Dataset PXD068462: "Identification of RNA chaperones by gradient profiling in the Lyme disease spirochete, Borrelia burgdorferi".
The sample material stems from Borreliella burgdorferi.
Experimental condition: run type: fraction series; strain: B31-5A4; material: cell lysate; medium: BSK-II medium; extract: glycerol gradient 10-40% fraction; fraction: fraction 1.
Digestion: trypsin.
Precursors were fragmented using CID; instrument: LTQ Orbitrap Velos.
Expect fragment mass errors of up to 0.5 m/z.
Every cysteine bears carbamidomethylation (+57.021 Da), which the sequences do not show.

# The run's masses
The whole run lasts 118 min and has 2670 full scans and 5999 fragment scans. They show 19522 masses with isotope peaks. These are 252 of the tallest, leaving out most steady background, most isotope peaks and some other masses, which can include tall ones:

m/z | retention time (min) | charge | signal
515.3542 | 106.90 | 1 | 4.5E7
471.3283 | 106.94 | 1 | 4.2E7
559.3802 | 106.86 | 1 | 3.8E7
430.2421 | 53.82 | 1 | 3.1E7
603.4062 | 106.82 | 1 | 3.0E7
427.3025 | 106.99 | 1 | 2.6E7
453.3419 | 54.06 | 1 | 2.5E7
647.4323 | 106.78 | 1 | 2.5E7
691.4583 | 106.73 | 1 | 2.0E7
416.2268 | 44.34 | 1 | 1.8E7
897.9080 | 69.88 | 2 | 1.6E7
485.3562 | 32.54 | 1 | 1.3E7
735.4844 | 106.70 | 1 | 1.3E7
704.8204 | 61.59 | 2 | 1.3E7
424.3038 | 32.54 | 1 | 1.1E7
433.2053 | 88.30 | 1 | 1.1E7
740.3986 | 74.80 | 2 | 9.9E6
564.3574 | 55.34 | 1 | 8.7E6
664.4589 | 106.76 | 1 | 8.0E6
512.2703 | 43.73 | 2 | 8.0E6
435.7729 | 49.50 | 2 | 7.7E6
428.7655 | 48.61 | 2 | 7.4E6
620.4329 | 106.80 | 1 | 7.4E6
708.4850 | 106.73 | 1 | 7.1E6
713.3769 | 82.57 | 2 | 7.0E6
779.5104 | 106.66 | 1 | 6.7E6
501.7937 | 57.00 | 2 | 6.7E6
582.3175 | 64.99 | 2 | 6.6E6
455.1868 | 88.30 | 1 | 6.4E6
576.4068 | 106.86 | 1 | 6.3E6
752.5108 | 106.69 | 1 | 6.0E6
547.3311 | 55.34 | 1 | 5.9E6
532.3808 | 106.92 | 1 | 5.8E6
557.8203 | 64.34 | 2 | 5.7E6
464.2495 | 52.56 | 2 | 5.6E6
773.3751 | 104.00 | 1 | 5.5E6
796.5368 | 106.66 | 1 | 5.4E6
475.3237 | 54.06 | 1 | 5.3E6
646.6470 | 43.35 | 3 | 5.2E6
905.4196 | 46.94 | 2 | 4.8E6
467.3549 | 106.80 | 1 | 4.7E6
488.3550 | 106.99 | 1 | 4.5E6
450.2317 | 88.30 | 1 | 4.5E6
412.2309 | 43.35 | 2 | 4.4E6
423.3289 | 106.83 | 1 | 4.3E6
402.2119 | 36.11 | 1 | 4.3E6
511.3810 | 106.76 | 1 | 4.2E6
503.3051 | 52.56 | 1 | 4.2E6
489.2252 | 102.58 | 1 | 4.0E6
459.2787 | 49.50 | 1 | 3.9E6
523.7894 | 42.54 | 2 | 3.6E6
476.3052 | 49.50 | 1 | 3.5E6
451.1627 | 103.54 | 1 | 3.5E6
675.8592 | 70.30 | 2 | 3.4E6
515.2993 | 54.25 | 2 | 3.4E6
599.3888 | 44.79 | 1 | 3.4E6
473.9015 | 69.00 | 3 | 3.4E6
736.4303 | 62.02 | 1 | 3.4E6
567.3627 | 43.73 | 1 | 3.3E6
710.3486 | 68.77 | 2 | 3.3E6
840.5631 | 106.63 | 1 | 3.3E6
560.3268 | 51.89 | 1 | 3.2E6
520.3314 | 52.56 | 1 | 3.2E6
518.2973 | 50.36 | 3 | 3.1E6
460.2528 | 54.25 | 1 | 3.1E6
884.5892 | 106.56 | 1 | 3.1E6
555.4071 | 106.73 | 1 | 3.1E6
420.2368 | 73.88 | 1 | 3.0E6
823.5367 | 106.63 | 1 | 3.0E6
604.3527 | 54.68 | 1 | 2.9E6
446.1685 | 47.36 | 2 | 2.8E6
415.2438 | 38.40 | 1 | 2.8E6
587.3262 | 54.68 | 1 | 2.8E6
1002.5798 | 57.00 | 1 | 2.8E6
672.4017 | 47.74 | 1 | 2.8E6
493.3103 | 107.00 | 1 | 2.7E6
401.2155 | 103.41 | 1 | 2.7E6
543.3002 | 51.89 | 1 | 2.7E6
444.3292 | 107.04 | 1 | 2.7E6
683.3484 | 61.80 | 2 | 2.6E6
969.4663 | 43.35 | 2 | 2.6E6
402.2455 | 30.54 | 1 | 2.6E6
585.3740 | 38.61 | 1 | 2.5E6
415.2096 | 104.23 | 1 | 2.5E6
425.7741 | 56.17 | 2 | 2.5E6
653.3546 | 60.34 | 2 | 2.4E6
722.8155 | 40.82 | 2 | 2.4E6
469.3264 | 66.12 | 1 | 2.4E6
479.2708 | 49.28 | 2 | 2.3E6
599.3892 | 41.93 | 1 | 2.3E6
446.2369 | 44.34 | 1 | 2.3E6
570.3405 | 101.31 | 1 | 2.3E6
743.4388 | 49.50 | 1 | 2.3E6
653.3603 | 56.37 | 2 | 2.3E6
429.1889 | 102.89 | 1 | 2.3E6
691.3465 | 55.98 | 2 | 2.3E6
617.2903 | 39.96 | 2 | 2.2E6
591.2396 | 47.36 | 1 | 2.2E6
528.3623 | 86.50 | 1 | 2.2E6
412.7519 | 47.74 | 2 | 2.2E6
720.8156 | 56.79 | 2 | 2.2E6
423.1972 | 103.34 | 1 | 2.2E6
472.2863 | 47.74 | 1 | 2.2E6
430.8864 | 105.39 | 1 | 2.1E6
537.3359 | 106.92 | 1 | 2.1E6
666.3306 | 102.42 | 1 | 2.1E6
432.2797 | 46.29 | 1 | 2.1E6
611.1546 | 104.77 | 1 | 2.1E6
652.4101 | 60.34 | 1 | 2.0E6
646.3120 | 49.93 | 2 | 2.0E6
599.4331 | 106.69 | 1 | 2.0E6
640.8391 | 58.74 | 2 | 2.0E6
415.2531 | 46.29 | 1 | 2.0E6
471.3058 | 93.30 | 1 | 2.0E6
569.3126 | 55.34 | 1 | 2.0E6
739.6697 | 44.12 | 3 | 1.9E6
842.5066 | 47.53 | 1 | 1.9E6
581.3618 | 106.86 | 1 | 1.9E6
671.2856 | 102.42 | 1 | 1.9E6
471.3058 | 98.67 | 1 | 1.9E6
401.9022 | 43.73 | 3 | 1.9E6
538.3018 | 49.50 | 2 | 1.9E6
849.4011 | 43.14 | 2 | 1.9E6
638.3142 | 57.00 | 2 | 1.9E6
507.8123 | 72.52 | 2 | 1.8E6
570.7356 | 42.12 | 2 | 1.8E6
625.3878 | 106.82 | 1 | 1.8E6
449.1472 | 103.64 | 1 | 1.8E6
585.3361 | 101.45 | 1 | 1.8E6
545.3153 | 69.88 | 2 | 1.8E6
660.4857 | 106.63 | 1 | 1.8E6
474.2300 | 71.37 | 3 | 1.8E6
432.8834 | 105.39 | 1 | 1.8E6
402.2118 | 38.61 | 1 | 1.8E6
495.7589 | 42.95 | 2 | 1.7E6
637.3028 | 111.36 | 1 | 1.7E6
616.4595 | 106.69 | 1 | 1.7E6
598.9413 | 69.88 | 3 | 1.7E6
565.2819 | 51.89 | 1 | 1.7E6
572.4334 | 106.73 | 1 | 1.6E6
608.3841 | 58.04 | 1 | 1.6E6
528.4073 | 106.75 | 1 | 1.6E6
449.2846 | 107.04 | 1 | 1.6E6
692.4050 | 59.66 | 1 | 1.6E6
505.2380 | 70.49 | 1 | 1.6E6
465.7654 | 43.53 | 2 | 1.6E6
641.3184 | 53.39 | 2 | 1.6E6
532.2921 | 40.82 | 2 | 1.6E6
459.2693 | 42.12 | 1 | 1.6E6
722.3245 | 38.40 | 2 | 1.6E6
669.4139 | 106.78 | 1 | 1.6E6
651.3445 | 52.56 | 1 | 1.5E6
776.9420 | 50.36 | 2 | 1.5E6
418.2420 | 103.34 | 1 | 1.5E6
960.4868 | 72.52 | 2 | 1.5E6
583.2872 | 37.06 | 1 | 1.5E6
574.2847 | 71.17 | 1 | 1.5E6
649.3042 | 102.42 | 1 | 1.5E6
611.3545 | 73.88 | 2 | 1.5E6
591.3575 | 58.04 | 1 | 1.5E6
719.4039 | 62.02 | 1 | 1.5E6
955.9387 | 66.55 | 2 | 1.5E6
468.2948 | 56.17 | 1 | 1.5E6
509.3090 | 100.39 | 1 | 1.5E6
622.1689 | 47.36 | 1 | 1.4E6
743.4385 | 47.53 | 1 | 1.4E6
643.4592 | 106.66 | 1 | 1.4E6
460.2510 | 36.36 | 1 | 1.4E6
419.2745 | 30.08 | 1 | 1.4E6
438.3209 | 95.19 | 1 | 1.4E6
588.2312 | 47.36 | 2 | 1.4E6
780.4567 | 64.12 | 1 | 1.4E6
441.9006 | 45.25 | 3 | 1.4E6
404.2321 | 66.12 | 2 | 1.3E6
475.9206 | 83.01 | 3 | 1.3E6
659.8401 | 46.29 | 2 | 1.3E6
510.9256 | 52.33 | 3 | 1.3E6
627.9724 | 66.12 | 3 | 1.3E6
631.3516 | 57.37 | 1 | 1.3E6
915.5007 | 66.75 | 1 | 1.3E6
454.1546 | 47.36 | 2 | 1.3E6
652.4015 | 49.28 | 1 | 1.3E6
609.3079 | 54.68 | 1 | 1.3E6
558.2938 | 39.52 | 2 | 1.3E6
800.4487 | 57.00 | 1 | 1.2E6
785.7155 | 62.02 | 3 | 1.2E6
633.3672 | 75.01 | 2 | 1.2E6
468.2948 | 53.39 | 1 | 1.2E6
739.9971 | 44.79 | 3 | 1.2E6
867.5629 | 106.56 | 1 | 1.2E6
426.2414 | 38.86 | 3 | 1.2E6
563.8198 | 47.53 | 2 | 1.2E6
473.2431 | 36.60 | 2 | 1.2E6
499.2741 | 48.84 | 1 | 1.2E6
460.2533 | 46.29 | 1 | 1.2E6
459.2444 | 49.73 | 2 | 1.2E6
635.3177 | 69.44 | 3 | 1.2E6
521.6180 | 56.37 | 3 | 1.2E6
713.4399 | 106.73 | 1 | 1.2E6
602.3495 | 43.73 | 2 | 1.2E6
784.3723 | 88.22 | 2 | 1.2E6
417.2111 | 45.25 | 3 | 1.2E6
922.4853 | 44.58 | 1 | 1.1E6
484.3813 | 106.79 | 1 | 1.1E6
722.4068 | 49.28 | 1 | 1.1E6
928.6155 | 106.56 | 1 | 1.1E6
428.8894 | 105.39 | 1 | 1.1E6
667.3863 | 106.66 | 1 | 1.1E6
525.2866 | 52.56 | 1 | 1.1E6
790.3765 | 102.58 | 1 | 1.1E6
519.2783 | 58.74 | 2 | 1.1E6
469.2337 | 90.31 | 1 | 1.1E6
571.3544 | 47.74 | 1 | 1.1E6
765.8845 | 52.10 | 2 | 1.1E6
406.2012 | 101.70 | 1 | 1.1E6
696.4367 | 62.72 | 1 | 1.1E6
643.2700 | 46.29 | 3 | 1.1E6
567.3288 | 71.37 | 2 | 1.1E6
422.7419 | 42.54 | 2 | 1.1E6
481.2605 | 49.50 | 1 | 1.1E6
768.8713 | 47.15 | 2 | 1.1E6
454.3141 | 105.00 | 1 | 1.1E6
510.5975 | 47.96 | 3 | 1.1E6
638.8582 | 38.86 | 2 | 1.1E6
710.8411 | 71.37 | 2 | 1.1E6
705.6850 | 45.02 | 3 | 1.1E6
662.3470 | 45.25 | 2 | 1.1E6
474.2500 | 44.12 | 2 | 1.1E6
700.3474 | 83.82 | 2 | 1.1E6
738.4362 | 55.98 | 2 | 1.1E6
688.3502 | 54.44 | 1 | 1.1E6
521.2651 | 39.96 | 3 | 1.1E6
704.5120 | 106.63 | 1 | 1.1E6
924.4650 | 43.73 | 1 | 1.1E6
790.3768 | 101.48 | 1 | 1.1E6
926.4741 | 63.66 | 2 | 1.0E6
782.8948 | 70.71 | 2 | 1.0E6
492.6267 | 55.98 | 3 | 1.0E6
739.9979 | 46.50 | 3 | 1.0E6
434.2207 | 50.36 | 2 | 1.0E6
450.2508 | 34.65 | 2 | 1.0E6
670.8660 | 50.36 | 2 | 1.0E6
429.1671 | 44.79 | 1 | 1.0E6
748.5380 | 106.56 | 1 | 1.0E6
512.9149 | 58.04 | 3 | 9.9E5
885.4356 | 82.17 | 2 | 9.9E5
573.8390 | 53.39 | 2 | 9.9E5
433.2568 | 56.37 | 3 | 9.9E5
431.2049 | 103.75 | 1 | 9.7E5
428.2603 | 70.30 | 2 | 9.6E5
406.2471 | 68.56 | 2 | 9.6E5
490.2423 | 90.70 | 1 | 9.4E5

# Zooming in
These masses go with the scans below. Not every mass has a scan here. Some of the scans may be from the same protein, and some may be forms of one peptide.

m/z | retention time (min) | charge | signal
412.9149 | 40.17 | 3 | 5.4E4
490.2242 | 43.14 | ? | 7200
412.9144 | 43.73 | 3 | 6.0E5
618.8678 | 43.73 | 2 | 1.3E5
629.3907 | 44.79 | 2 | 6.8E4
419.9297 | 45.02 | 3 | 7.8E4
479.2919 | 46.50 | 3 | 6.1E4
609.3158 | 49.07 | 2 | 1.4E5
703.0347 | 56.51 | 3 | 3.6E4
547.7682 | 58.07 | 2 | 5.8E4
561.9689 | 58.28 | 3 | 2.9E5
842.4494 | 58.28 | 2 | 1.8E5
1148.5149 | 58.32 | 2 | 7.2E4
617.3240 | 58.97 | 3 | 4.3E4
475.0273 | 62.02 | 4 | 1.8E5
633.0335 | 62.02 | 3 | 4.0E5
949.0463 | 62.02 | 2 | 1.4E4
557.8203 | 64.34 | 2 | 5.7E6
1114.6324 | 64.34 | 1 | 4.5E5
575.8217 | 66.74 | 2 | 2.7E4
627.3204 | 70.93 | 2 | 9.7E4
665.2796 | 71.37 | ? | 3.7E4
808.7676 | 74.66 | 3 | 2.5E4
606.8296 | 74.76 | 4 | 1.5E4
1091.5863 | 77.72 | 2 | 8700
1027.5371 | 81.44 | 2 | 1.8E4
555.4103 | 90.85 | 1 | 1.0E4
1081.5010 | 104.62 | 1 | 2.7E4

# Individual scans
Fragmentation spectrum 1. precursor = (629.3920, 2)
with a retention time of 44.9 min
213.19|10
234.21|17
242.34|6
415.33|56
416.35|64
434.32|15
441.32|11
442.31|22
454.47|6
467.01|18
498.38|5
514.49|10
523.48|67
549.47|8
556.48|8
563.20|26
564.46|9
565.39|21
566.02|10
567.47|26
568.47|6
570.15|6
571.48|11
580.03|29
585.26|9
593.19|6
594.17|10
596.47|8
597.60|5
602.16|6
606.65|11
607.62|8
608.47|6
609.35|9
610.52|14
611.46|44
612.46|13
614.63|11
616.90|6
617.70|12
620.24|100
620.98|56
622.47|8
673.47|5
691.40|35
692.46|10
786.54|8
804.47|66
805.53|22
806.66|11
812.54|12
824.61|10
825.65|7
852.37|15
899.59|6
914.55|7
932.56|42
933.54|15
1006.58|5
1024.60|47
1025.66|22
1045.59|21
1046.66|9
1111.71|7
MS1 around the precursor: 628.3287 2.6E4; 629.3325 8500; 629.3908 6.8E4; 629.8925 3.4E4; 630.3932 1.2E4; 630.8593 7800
Best hit: VLIKIKEAESK - 99%
Marked peaks: 213.19 = b(2), 234.21 = y(2), 434.32 = y(4), 454.47 = b(4), 467.01 = y(8)^2, 523.48 = y(9)^2, 549.47 = b(5)-H2O, 556.48 = b(10)^2, 563.20 = y(5), 567.47 = b(5), 568.47 = b(5) isotope, 580.03 = y(10)^2, 620.24 = parent-H2O^2, 673.47 = y(6)-H2O, 691.40 = y(6), 692.46 = y(6) isotope, 804.47 = y(7), 805.53 = y(7) isotope, 824.61 = b(7), 825.65 = b(7) isotope, 914.55 = y(8)-H2O, 932.56 = y(8), 933.54 = y(8) isotope, 1006.58 = b(9)-H2O, 1024.60 = b(9), 1025.66 = b(9) isotope, 1045.59 = y(9), 1046.66 = y(9) isotope, 1111.71 = b(10)

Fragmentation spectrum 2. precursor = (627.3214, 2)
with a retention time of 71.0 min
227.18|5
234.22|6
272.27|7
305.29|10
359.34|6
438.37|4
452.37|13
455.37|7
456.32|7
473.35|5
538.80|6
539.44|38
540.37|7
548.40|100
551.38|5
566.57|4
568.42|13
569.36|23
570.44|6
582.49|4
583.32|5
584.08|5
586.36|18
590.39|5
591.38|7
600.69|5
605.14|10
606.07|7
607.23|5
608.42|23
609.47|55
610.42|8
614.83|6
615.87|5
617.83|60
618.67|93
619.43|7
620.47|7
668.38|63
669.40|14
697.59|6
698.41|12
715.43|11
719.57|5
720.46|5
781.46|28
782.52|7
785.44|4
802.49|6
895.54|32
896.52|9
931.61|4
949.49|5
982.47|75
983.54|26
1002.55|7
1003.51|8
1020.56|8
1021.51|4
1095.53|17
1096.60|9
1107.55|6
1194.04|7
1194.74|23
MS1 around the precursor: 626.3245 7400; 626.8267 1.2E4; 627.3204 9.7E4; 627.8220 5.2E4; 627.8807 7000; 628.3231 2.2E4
Best hit: SALSNLESFASK - 99%
Marked peaks: 234.22 = y(2), 272.27 = b(3), 305.29 = y(3), 359.34 = b(4), 452.37 = y(4), 455.37 = b(5)-H2O, 473.35 = b(5), 539.44 = y(5), 540.37 = y(5) isotope, 548.40 = y(10)^2, 568.42 = b(6)-H2O, 569.36 = b(6)-NH3, 570.44 = b(6)-NH3 isotope, 586.36 = b(6), 618.67 = parent-H2O^2, 668.38 = y(6), 669.40 = y(6) isotope, 698.41 = b(7)-NH3, 715.43 = b(7), 781.46 = y(7), 782.52 = y(7) isotope, 785.44 = b(8)-NH3, 802.49 = b(8), 895.54 = y(8), 896.52 = y(8) isotope, 931.61 = b(9)-H2O, 949.49 = b(9), 982.47 = y(9), 983.54 = y(9) isotope, 1002.55 = b(10)-H2O, 1003.51 = b(10)-NH3, 1020.56 = b(10), 1021.51 = b(10) isotope, 1095.53 = y(10), 1096.60 = y(10) isotope, 1107.55 = b(11)

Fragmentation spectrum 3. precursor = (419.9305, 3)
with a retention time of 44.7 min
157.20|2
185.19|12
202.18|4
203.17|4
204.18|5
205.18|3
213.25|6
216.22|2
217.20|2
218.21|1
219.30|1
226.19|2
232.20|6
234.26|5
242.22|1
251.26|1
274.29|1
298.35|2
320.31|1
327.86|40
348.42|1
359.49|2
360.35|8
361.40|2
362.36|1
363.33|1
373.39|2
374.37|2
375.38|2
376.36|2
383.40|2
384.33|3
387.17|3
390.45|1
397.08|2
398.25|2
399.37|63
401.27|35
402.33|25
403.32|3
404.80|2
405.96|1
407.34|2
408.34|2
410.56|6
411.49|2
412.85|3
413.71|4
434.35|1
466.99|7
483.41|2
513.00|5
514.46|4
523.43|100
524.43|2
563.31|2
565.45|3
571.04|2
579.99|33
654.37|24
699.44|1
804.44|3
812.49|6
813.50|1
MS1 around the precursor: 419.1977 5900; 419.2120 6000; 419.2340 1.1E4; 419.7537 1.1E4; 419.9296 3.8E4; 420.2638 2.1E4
The same neutral mass as scan 1, in a different charge state and at about the same time. Shared peaks include that scan's b(2), y(2), y(5), y(7), y(8)^2, y(9)^2 and y(10)^2.
Best hit: VLIKIKEAESK - 99%
Marked peaks: 185.19 = a(2), 213.25 = b(2), 234.26 = y(2), 412.85 = b(7)^2, 466.99 = y(8)^2, 513.00 = b(9)^2, 523.43 = y(9)^2, 563.31 = y(5), 579.99 = y(10)^2, 804.44 = y(7)

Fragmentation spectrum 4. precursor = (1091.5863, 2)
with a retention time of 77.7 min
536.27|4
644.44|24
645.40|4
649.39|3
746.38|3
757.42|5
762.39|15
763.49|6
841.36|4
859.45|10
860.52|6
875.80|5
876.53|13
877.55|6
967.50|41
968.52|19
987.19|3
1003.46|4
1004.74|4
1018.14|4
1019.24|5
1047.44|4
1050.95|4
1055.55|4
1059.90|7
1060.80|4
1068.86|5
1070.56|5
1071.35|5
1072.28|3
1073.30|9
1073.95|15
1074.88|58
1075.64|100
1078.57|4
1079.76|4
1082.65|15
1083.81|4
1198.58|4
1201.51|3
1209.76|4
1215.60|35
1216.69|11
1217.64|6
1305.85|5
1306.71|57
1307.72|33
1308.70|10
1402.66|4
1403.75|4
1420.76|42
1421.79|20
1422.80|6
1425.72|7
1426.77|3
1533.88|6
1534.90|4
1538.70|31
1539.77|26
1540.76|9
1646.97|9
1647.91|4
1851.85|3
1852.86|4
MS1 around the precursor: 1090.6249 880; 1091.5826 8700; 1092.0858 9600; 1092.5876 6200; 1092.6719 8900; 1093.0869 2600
Best hit: KYEDLINPIEPIIPSESPK - 99%
Marked peaks: 536.27 = b(4), 644.44 = y(6), 645.40 = y(6) isotope, 649.39 = b(5), 757.42 = y(7), 762.39 = b(6), 763.49 = b(6) isotope, 859.45 = b(7)-NH3, 860.52 = b(7)-NH3 isotope, 876.53 = b(7), 877.55 = b(7) isotope, 967.50 = y(9), 968.52 = y(9) isotope, 1078.57 = y(10)-H2O, 1082.65 = parent-H2O^2, 1198.58 = b(10)-NH3, 1209.76 = y(11), 1215.60 = b(10), 1216.69 = b(10) isotope, 1306.71 = y(12), 1307.72 = y(12) isotope, 1402.66 = y(13)-H2O, 1403.75 = y(13)-NH3, 1420.76 = y(13), 1421.79 = y(13) isotope, 1425.72 = b(12), 1426.77 = b(12) isotope, 1533.88 = y(14), 1534.90 = y(14) isotope, 1538.70 = b(13), 1539.77 = b(13) isotope, 1646.97 = y(15), 1647.91 = y(15) isotope, 1851.85 = b(16), 1852.86 = b(16) isotope

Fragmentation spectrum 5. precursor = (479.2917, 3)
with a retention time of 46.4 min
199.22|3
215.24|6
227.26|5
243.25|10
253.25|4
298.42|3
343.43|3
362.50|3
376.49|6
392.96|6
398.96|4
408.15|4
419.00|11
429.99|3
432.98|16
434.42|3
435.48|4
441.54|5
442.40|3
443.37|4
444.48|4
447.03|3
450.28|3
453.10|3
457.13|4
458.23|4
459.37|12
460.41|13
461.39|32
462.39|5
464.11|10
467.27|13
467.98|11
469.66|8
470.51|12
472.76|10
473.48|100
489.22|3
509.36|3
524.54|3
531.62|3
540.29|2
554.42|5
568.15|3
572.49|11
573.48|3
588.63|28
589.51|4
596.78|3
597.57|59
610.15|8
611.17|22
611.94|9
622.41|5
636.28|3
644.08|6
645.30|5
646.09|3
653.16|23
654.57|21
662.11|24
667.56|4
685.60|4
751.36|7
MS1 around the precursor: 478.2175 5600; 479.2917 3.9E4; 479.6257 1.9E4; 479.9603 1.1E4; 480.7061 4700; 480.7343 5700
Best hit: IENKEHLILKAK - 99%
Marked peaks: 243.25 = b(2) or b(4)^2, 432.98 = b(7)^2, 459.37 = y(4), 467.27 = b(4)-H2O or y(8)-H2O^2, 473.48 = parent-H2O^3, 572.49 = y(5), 573.48 = y(5) isotope, 588.63 = y(10)-H2O^2, 597.57 = y(10)^2, 653.16 = y(11)-H2O^2, 662.11 = y(11)^2, 685.60 = y(6), 751.36 = b(6)

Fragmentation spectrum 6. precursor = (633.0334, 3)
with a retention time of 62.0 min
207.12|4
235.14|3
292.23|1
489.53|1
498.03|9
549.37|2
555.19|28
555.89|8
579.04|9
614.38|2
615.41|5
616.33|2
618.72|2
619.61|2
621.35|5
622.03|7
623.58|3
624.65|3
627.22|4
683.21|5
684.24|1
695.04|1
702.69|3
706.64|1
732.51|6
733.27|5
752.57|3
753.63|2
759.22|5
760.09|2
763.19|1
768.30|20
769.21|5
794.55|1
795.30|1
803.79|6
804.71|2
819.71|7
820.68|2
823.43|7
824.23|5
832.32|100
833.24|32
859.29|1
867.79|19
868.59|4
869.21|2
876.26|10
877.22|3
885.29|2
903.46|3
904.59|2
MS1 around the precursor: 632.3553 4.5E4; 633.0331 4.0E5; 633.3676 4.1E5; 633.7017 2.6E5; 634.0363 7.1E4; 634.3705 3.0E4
Best hit: YAGAAVKIENKEHLILK - 99%
Marked peaks: 207.12 = a(2), 235.14 = b(2), 498.03 = y(8)^2, 555.19 = y(15)^3, 579.04 = y(16)^3, 623.58 = y(5), 627.22 = parent-H2O^3, 683.21 = y(11)^2, 732.51 = y(12)^2, 752.57 = y(6), 753.63 = y(6) isotope, 768.30 = y(13)^2, 803.79 = y(14)^2, 819.71 = b(15)^2, 832.32 = y(15)^2, 867.79 = y(16)^2, 876.26 = b(16)^2, 903.46 = b(9), 904.59 = b(9) isotope

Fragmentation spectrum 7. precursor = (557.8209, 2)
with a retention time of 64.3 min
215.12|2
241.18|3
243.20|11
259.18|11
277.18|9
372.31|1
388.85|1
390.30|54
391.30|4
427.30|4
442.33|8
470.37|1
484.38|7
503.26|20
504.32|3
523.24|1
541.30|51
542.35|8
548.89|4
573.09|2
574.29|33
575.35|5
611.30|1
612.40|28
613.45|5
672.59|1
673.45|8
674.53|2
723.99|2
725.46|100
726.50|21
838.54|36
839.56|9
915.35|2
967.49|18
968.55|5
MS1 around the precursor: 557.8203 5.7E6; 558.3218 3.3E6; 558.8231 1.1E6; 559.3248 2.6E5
Best hit: AKEIVAIIEE - 99%
Marked peaks: 259.18 = y(2)-H2O, 277.18 = y(2), 390.30 = y(3), 391.30 = y(3) isotope, 442.33 = b(4), 484.38 = b(9)^2, 503.26 = y(4), 504.32 = y(4) isotope, 541.30 = b(5), 542.35 = b(5) isotope, 548.89 = parent-H2O^2, 574.29 = y(5), 575.35 = y(5) isotope, 612.40 = b(6), 613.45 = b(6) isotope, 673.45 = y(6), 674.53 = y(6) isotope, 725.46 = b(7), 726.50 = b(7) isotope, 838.54 = b(8), 839.56 = b(8) isotope, 967.49 = b(9), 968.55 = b(9) isotope

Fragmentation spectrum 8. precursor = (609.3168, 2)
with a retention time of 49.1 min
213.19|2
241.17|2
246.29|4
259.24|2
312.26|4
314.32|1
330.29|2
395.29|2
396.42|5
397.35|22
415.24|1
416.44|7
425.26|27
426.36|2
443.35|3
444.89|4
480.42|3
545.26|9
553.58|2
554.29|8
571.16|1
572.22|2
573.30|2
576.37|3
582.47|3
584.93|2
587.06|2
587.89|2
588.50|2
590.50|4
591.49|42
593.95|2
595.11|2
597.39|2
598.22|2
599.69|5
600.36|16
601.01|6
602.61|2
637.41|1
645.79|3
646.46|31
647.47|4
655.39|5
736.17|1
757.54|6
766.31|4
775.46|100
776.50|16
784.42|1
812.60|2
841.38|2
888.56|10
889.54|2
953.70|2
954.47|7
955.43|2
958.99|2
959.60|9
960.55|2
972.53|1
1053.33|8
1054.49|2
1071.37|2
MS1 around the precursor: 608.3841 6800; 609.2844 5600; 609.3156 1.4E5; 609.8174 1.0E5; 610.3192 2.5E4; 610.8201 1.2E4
Best hit: EEAIETEGIVK - 99%
Marked peaks: 246.29 = y(2), 312.26 = b(3)-H2O, 416.44 = y(4), 425.26 = b(4)-H2O, 426.36 = b(4)-H2O isotope, 443.35 = b(4), 444.89 = y(8)^2, 480.42 = y(9)^2, 545.26 = y(5) or y(10)^2, 554.29 = b(5)-H2O, 572.22 = b(5), 600.36 = parent-H2O^2, 646.46 = y(6), 647.47 = y(6) isotope, 655.39 = b(6)-H2O, 757.54 = y(7)-H2O, 775.46 = y(7), 776.50 = y(7) isotope, 841.38 = b(8)-H2O, 888.56 = y(8), 889.54 = y(8) isotope, 954.47 = b(9)-H2O, 955.43 = b(9)-H2O isotope, 959.60 = y(9), 960.55 = y(9) isotope, 972.53 = b(9)

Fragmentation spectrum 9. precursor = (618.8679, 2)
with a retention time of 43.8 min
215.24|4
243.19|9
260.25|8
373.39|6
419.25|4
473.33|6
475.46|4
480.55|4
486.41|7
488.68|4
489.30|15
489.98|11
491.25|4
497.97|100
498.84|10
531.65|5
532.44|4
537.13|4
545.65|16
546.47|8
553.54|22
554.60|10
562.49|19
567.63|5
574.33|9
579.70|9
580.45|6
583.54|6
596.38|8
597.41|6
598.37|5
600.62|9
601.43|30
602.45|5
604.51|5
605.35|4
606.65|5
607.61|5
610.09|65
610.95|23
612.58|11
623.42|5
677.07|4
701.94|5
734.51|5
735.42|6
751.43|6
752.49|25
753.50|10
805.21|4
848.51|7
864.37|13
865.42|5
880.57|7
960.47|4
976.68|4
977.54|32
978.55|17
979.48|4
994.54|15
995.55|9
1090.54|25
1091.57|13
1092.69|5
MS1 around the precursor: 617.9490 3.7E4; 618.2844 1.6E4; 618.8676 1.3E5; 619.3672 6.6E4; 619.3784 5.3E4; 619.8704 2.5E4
Compared with scan 5, the neutral mass is about 199.13 Da lighter. Recurring here: scan 5's b(6). Shifted by that mass, divided by the ion's charge: that scan's y(4) to 260.25 (y(2) here), y(5) to 373.39 (y(3) here), y(6) to 486.41 (y(4) here), y(10)^2 to 497.97 (y(8)^2 here), y(11)^2 to 562.49 (y(9)^2 here).
Best hit: IENKEHLILK - 99%
Marked peaks: 215.24 = a(2), 243.19 = b(2), 260.25 = y(2), 373.39 = y(3), 486.41 = y(4), 497.97 = y(8)^2, 553.54 = y(9)-H2O^2, 562.49 = y(9)^2, 596.38 = b(5)-H2O, 610.09 = parent-H2O^2, 623.42 = y(5), 735.42 = y(6)-NH3, 751.43 = b(6), 752.49 = y(6), 753.50 = y(6) isotope, 864.37 = b(7), 865.42 = b(7) isotope, 880.57 = y(7), 960.47 = b(8)-NH3, 976.68 = y(8)-H2O, 977.54 = b(8), 978.55 = b(8) isotope, 994.54 = y(8), 995.55 = y(8) isotope, 1090.54 = b(9), 1091.57 = b(9) isotope

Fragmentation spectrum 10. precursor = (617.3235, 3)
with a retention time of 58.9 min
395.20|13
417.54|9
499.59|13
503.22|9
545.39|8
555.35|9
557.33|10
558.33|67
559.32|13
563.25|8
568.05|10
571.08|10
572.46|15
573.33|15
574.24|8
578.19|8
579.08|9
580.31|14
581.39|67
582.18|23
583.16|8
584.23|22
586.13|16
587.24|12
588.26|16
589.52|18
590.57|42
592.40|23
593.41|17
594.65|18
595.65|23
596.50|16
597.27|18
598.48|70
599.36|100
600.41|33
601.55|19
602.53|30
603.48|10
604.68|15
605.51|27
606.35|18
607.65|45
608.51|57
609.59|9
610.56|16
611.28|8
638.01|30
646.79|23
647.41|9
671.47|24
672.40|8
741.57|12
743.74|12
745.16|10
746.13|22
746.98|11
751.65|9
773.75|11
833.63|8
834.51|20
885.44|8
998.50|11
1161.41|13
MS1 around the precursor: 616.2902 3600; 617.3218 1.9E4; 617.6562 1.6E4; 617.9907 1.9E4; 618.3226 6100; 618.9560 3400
Best hit: EAESKTISGLYIPENAK - 50% / none of these - 50%
Marked peaks: 503.22 = y(9)^2, 545.39 = b(5), 558.33 = y(5), 559.32 = y(5) isotope, 581.39 = b(11)-H2O^2, 590.57 = b(11)^2, 638.01 = b(12)-H2O^2, 671.47 = y(6), 672.40 = y(6) isotope, 834.51 = y(7), 885.44 = b(9)-H2O

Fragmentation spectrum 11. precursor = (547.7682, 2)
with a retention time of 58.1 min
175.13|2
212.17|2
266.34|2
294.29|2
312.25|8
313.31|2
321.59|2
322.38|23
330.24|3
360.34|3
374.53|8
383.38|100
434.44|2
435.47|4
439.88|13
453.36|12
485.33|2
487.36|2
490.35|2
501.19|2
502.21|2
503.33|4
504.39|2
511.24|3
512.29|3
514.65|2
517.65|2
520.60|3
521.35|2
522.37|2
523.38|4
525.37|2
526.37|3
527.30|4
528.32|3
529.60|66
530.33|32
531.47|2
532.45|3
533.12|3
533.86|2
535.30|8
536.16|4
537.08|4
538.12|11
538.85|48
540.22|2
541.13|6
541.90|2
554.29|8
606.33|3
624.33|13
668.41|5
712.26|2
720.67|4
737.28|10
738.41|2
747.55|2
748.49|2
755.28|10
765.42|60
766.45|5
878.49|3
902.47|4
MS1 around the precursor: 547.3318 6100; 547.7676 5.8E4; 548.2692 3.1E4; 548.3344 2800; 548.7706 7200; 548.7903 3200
Best hit: ESLPNTMFR - 99%
Marked peaks: 175.13 = y(1), 312.25 = b(3)-H2O, 322.38 = y(2), 330.24 = b(3), 374.53 = y(6)-H2O^2, 383.38 = y(6)^2, 439.88 = y(7)^2, 453.36 = y(3), 523.38 = b(5)-H2O, 538.85 = parent-H2O^2, 554.29 = y(4), 624.33 = b(6)-H2O, 668.41 = y(5), 755.28 = b(7)-H2O, 765.42 = y(6), 766.45 = y(6) isotope, 878.49 = y(7), 902.47 = b(8)-H2O

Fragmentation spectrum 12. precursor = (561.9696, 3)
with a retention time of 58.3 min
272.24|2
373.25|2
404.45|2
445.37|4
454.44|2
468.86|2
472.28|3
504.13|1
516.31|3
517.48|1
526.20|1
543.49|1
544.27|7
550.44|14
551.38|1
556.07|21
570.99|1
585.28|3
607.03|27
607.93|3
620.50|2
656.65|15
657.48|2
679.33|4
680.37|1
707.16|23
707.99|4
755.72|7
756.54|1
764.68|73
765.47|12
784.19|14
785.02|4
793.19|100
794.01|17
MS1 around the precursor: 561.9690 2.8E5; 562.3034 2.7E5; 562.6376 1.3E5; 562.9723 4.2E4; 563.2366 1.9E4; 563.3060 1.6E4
Best hit: VGDTVLYEKYAGAAVK - 99%
Marked peaks: 445.37 = y(5), 472.28 = b(5), 516.31 = y(6), 517.48 = y(6) isotope, 550.44 = y(10)^2, 556.07 = parent-H2O^3, 585.28 = b(6), 607.03 = y(11)^2, 656.65 = y(12)^2, 679.33 = y(7), 680.37 = y(7) isotope, 707.16 = y(13)^2, 764.68 = y(14)^2, 784.19 = y(15)-H2O^2, 793.19 = y(15)^2

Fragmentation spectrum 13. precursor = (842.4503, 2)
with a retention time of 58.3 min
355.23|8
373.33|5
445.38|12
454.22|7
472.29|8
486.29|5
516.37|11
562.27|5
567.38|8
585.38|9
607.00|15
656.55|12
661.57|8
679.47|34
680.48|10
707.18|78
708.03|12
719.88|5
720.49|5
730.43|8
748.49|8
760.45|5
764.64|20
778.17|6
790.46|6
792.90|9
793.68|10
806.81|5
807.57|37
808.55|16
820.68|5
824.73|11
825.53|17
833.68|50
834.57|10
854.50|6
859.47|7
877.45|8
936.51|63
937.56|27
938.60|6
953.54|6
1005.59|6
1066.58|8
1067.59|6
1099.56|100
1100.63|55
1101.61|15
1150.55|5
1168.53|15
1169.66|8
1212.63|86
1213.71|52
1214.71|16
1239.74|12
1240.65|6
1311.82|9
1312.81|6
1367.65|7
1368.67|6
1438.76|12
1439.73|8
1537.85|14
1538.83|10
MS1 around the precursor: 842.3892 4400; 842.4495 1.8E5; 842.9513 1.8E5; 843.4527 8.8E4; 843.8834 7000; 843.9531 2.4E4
Same neutral mass as scan 12, in a different charge state and at about the same time. Shared peaks include scan 12's y(5), y(6), y(7), y(11)^2, y(12)^2, y(13)^2, y(14)^2 and y(15)^2.
Best hit: VGDTVLYEKYAGAAVK - 99%
Marked peaks: 355.23 = b(4)-H2O, 373.33 = b(4), 445.38 = y(5), 454.22 = b(5)-H2O, 472.29 = b(5), 516.37 = y(6), 567.38 = b(6)-H2O, 585.38 = b(6), 607.00 = y(11)^2, 656.55 = y(12)^2, 679.47 = y(7), 680.48 = y(7) isotope, 707.18 = y(13)^2, 720.49 = a(7), 730.43 = b(7)-H2O, 748.49 = b(7), 764.64 = y(14)^2, 790.46 = y(8)-NH3, 792.90 = y(15)^2, 807.57 = y(8), 808.55 = y(8) isotope, 833.68 = parent-H2O^2, 859.47 = b(8)-H2O, 877.45 = b(8), 936.51 = y(9), 937.56 = y(9) isotope, 1005.59 = b(9), 1099.56 = y(10), 1100.63 = y(10) isotope, 1150.55 = b(10)-H2O, 1168.53 = b(10), 1169.66 = b(10) isotope, 1212.63 = y(11), 1213.71 = y(11) isotope, 1239.74 = b(11), 1240.65 = b(11) isotope, 1311.82 = y(12), 1312.81 = y(12) isotope, 1367.65 = b(13), 1368.67 = b(13) isotope, 1438.76 = b(14), 1439.73 = b(14) isotope, 1537.85 = b(15), 1538.83 = b(15) isotope

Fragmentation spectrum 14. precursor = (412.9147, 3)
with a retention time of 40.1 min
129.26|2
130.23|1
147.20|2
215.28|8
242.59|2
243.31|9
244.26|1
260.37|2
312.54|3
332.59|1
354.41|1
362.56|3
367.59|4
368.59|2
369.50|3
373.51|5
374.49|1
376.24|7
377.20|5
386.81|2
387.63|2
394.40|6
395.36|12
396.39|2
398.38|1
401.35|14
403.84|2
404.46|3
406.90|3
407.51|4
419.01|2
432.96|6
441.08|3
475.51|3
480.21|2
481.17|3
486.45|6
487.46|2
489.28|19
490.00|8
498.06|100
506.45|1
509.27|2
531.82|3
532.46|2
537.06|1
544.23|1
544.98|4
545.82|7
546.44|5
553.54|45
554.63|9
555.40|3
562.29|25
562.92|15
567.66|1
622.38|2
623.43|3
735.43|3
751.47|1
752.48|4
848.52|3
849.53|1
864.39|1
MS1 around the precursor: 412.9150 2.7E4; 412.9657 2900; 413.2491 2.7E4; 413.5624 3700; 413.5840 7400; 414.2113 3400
The same neutral mass as scan 9, at another charge, but 4 min earlier. Recurring here: scan 9's y(2), y(3), y(4), y(5), y(6), y(8)^2 and y(9)^2.
Best hit: IENKEHLILK - 99%
Marked peaks: 129.26 = y(1)-H2O, 215.28 = a(2), 260.37 = y(2), 312.54 = y(5)^2, 373.51 = y(3), 374.49 = y(3) isotope, 432.96 = b(7)^2, 441.08 = y(7)^2, 486.45 = y(4), 487.46 = y(4) isotope, 498.06 = y(8)^2, 553.54 = y(9)-H2O^2, 562.29 = y(9)^2, 623.43 = y(5), 752.48 = y(6)

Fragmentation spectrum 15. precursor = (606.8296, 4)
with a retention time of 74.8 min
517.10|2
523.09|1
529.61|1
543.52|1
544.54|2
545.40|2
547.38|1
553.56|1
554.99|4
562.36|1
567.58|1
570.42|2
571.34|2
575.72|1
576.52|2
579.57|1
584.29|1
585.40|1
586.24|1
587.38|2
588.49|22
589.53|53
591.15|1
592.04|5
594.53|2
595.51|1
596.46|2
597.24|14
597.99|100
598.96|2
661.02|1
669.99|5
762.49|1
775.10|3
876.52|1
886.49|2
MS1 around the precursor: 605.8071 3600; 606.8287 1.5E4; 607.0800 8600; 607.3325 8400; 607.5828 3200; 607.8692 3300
Best hit: no confident match

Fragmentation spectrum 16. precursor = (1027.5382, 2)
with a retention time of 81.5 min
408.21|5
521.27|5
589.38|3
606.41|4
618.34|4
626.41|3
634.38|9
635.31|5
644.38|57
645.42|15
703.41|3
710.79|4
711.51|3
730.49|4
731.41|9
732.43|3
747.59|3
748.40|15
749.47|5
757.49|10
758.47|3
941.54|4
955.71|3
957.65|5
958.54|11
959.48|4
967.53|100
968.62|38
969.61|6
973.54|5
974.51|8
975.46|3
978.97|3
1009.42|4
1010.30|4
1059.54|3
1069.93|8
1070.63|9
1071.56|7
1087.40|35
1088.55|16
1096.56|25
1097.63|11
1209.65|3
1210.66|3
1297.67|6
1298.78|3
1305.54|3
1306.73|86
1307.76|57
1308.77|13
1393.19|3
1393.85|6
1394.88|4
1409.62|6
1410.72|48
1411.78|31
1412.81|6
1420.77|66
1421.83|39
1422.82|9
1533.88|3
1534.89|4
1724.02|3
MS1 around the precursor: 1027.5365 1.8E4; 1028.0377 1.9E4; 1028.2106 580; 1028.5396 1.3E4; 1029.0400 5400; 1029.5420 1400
Against scan 4, the neutral mass is about 128.10 Da lighter. Recurring here: scan 4's y(6), y(7), y(9), y(11), y(12), y(13) and y(14). Moved by the same mass: scan 4's b(4) to 408.21 (b(3) here), b(5) to 521.27 (b(4) here), b(6) to 634.38 (b(5) here), b(7) to 748.40 (b(6) here), b(10) to 1087.40 (b(9) here).
Best hit: YEDLINPIEPIIPSESPK - 99%
Marked peaks: 408.21 = b(3), 521.27 = b(4), 606.41 = a(5), 626.41 = y(6)-H2O, 634.38 = b(5), 635.31 = b(5) isotope, 644.38 = y(6), 645.42 = y(6) isotope, 710.79 = y(13)^2, 730.49 = b(6)-H2O, 731.41 = b(6)-NH3, 732.43 = b(6)-NH3 isotope, 748.40 = b(6), 749.47 = b(6) isotope, 757.49 = y(7), 758.47 = y(7) isotope, 941.54 = b(8)-NH3, 958.54 = b(8), 959.48 = b(8) isotope, 967.53 = y(9), 968.62 = y(9) isotope, 1059.54 = a(9), 1070.63 = b(9)-NH3, 1071.56 = b(9)-NH3 isotope, 1087.40 = b(9), 1088.55 = b(9) isotope, 1096.56 = y(10), 1097.63 = y(10) isotope, 1209.65 = y(11), 1210.66 = y(11) isotope, 1297.67 = b(11), 1298.78 = b(11) isotope, 1306.73 = y(12), 1307.76 = y(12) isotope, 1393.85 = b(12)-NH3, 1394.88 = b(12)-NH3 isotope, 1410.72 = b(12), 1411.78 = b(12) isotope, 1420.77 = y(13), 1421.83 = y(13) isotope, 1533.88 = y(14), 1724.02 = b(15)

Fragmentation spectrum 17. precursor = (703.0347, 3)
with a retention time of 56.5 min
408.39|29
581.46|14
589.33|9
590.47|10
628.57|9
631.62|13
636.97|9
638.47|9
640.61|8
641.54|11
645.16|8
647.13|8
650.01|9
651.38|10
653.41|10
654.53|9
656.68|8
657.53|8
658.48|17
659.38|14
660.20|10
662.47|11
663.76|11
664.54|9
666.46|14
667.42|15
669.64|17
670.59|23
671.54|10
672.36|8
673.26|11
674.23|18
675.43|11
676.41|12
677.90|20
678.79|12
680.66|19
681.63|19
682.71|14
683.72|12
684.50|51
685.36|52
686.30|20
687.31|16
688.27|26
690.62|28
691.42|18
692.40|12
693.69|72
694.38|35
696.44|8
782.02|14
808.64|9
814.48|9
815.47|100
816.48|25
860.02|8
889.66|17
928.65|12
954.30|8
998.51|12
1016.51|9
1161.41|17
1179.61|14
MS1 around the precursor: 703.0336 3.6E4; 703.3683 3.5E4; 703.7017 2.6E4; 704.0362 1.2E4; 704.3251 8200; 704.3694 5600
Best hit: EAESKTISGLYIPENAKEK - 99%
Marked peaks: 408.39 = y(7)^2, 589.33 = y(5), 590.47 = b(11)^2, 631.62 = y(11)^2, 647.13 = b(12)^2, 782.02 = y(14)^2, 815.47 = y(7), 816.48 = y(7) isotope, 889.66 = y(16)^2, 928.65 = y(8), 954.30 = y(17)^2, 1016.51 = b(10), 1179.61 = b(11)

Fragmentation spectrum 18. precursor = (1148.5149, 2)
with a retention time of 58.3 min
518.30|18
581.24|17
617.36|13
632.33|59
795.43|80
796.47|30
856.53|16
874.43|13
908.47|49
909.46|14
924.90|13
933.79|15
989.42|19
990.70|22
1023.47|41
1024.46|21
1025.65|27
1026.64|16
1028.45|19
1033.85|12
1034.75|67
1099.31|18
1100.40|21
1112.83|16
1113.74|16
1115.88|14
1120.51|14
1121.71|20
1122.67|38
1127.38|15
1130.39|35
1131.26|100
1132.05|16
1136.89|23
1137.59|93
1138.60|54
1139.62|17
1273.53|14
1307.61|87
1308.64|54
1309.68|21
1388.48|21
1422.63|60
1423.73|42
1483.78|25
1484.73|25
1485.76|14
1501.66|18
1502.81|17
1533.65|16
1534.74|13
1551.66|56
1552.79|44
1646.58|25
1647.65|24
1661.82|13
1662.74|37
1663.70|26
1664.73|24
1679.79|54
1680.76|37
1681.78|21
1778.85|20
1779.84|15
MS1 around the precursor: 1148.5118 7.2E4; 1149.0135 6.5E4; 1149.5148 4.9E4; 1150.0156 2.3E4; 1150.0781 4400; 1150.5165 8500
Best hit: EVSDSVQEDGLNDLYNNQEK - 99%
Marked peaks: 518.30 = y(4) or b(5), 617.36 = b(6), 632.33 = y(5), 795.43 = y(6), 796.47 = y(6) isotope, 856.53 = b(8)-H2O, 874.43 = b(8), 908.47 = y(7), 909.46 = y(7) isotope, 989.42 = b(9), 1023.47 = y(8), 1024.46 = y(8) isotope, 1025.65 = y(18)-H2O^2, 1028.45 = b(10)-H2O, 1034.75 = y(18)^2, 1120.51 = y(9)-NH3, 1137.59 = y(9), 1138.60 = y(9) isotope, 1273.53 = b(12), 1307.61 = y(11), 1308.64 = y(11) isotope, 1388.48 = b(13), 1422.63 = y(12), 1423.73 = y(12) isotope, 1484.73 = b(14)-NH3, 1485.76 = b(14)-NH3 isotope, 1501.66 = b(14), 1502.81 = b(14) isotope, 1551.66 = y(13), 1552.79 = y(13) isotope, 1662.74 = y(14)-NH3, 1663.70 = y(14)-NH3 isotope, 1679.79 = y(14), 1680.76 = y(14) isotope, 1778.85 = y(15), 1779.84 = y(15) isotope

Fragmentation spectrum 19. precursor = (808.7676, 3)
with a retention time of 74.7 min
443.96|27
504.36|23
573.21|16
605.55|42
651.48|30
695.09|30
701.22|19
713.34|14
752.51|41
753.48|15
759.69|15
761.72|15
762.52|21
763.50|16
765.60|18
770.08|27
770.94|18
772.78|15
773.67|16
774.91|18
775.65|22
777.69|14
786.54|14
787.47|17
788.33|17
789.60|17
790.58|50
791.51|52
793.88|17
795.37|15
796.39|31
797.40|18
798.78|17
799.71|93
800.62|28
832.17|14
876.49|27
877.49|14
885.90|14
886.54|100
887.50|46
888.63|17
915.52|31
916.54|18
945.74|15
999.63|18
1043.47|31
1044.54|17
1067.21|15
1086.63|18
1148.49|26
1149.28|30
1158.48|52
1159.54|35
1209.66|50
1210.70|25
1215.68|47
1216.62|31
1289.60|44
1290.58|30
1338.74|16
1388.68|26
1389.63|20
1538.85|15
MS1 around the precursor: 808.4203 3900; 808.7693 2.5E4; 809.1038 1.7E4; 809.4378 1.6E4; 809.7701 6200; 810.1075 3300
Relative to scan 4, this peptide measures about 242.12 Da heavier. The peaks in common include scan 4's b(6), b(7), b(10) and b(13). Shifted by that mass: that scan's y(6) to 886.54 (y(8) here), y(7) to 999.63 (y(9) here), y(9) to 1209.66 (y(11) here).
Best hit: KYEDLINPIEPIIPSESPKNK - 90%
Marked peaks: 443.96 = y(8)^2, 573.21 = y(5), 605.55 = y(11)^2, 713.34 = b(12)^2, 762.52 = b(6), 770.08 = b(13)^2, 774.91 = y(14)^2, 789.60 = y(7), 832.17 = y(15)^2, 876.49 = b(7), 877.49 = b(7) isotope, 886.54 = y(8), 887.50 = y(8) isotope, 999.63 = y(9), 1067.21 = y(19)^2, 1086.63 = b(9), 1209.66 = y(11), 1210.70 = y(11) isotope, 1215.68 = b(10), 1216.62 = b(10) isotope, 1338.74 = y(12), 1538.85 = b(13)

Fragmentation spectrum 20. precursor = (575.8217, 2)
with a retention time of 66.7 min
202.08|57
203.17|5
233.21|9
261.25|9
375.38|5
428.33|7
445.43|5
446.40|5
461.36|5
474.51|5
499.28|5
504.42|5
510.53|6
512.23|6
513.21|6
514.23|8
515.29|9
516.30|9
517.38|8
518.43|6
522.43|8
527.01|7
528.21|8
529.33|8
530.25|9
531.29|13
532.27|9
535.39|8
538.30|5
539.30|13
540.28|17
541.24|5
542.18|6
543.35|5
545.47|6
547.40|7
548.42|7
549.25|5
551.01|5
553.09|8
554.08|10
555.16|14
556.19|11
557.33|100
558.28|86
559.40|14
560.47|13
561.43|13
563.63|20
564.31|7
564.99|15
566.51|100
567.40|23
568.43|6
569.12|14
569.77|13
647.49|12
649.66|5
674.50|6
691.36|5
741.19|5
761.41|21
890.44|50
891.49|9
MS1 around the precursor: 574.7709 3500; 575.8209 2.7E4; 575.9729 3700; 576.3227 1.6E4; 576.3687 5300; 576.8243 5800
Best hit: LFESVEVLSK - 90%
Marked peaks: 233.21 = a(2), 261.25 = b(2), 428.33 = y(4)-H2O, 446.40 = y(4), 566.51 = parent-H2O^2, 674.50 = y(6), 761.41 = y(7), 890.44 = y(8), 891.49 = y(8) isotope

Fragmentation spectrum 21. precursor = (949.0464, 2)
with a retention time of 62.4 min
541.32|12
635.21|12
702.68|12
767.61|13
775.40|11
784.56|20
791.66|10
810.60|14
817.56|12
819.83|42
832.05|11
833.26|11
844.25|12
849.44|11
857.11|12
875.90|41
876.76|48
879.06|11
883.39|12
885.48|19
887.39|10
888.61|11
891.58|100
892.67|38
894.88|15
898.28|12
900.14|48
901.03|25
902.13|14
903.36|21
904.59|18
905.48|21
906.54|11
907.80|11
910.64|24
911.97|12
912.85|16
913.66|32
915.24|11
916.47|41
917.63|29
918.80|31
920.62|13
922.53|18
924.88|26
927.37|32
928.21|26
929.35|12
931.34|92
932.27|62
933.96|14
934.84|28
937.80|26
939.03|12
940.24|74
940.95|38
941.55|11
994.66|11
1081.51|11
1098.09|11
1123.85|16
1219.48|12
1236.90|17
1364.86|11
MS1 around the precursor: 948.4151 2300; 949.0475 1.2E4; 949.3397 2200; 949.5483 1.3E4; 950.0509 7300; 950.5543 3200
The same neutral mass as scan 6, in a different charge state and at about the same time. Shared peaks include that scan's b(9), b(16)^2 and y(15)^2.
Best hit: YAGAAVKIENKEHLILK - 98%
Marked peaks: 832.05 = y(15)^2, 875.90 = b(16)^2, 885.48 = b(9)-H2O, 903.36 = b(9), 940.24 = parent-H2O^2, 940.95 = parent-NH3^2, 994.66 = y(8), 1236.90 = y(10), 1364.86 = y(11)

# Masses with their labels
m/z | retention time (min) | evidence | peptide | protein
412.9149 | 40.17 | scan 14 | IENKEHLILK | groES
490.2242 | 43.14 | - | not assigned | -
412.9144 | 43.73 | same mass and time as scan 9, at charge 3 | IENKEHLILK | groES
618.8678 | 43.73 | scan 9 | IENKEHLILK | groES
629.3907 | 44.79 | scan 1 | VLIKIKEAESK | groES
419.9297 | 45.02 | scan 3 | VLIKIKEAESK | groES
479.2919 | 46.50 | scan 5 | IENKEHLILKAK | groES
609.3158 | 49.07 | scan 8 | EEAIETEGIVK | infA
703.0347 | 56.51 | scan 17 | EAESKTISGLYIPENAKEK | groES
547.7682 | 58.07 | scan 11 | ESLPNTMFR | infA
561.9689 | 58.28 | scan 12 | VGDTVLYEKYAGAAVK | groES
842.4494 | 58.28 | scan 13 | VGDTVLYEKYAGAAVK | groES
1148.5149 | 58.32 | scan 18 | EVSDSVQEDGLNDLYNNQEK | Lipoprotein, putative (O50805)
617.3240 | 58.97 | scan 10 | EAESKTISGLYIPENAK (only a guess) | groES, if the peptide is right
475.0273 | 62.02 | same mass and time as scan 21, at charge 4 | YAGAAVKIENKEHLILK | groES
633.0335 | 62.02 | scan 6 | YAGAAVKIENKEHLILK | groES
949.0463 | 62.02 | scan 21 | YAGAAVKIENKEHLILK | groES
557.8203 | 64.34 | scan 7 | AKEIVAIIEE | groES
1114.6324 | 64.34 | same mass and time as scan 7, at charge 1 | AKEIVAIIEE | groES
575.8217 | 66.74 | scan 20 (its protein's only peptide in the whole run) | LFESVEVLSK | ospC (rests on one peptide)
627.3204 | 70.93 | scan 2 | SALSNLESFASK | Lipoprotein, putative (O50805)
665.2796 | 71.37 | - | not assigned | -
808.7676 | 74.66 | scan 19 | KYEDLINPIEPIIPSESPKNK | Lipoprotein, putative (O50805)
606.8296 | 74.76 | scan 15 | not assigned | -
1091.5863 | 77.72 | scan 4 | KYEDLINPIEPIIPSESPK | Lipoprotein, putative (O50805)
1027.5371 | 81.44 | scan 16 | YEDLINPIEPIIPSESPK | Lipoprotein, putative (O50805)
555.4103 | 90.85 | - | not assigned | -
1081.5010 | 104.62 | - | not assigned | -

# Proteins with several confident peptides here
- Scans 1, 3, 5, 6, 7, 9, 12, 13, 14, 17 and 21: 7 peptides of Co-chaperonin GroES (groES, O51683). These scans cover residues 11-35 and 55-90 of its 90 residues. Scan 10 may belong here too.
- Scans 2, 4, 16, 18 and 19: 5 peptides of Lipoprotein, putative (BB_K01, O50805). These scans cover residues 38-57, 69-89 and 258-269 of its 297 residues.
- Scans 8 and 11: 2 peptides of Translation initiation factor IF-1 (infA, O51191). These scans cover residues 5-24 of its 73 residues.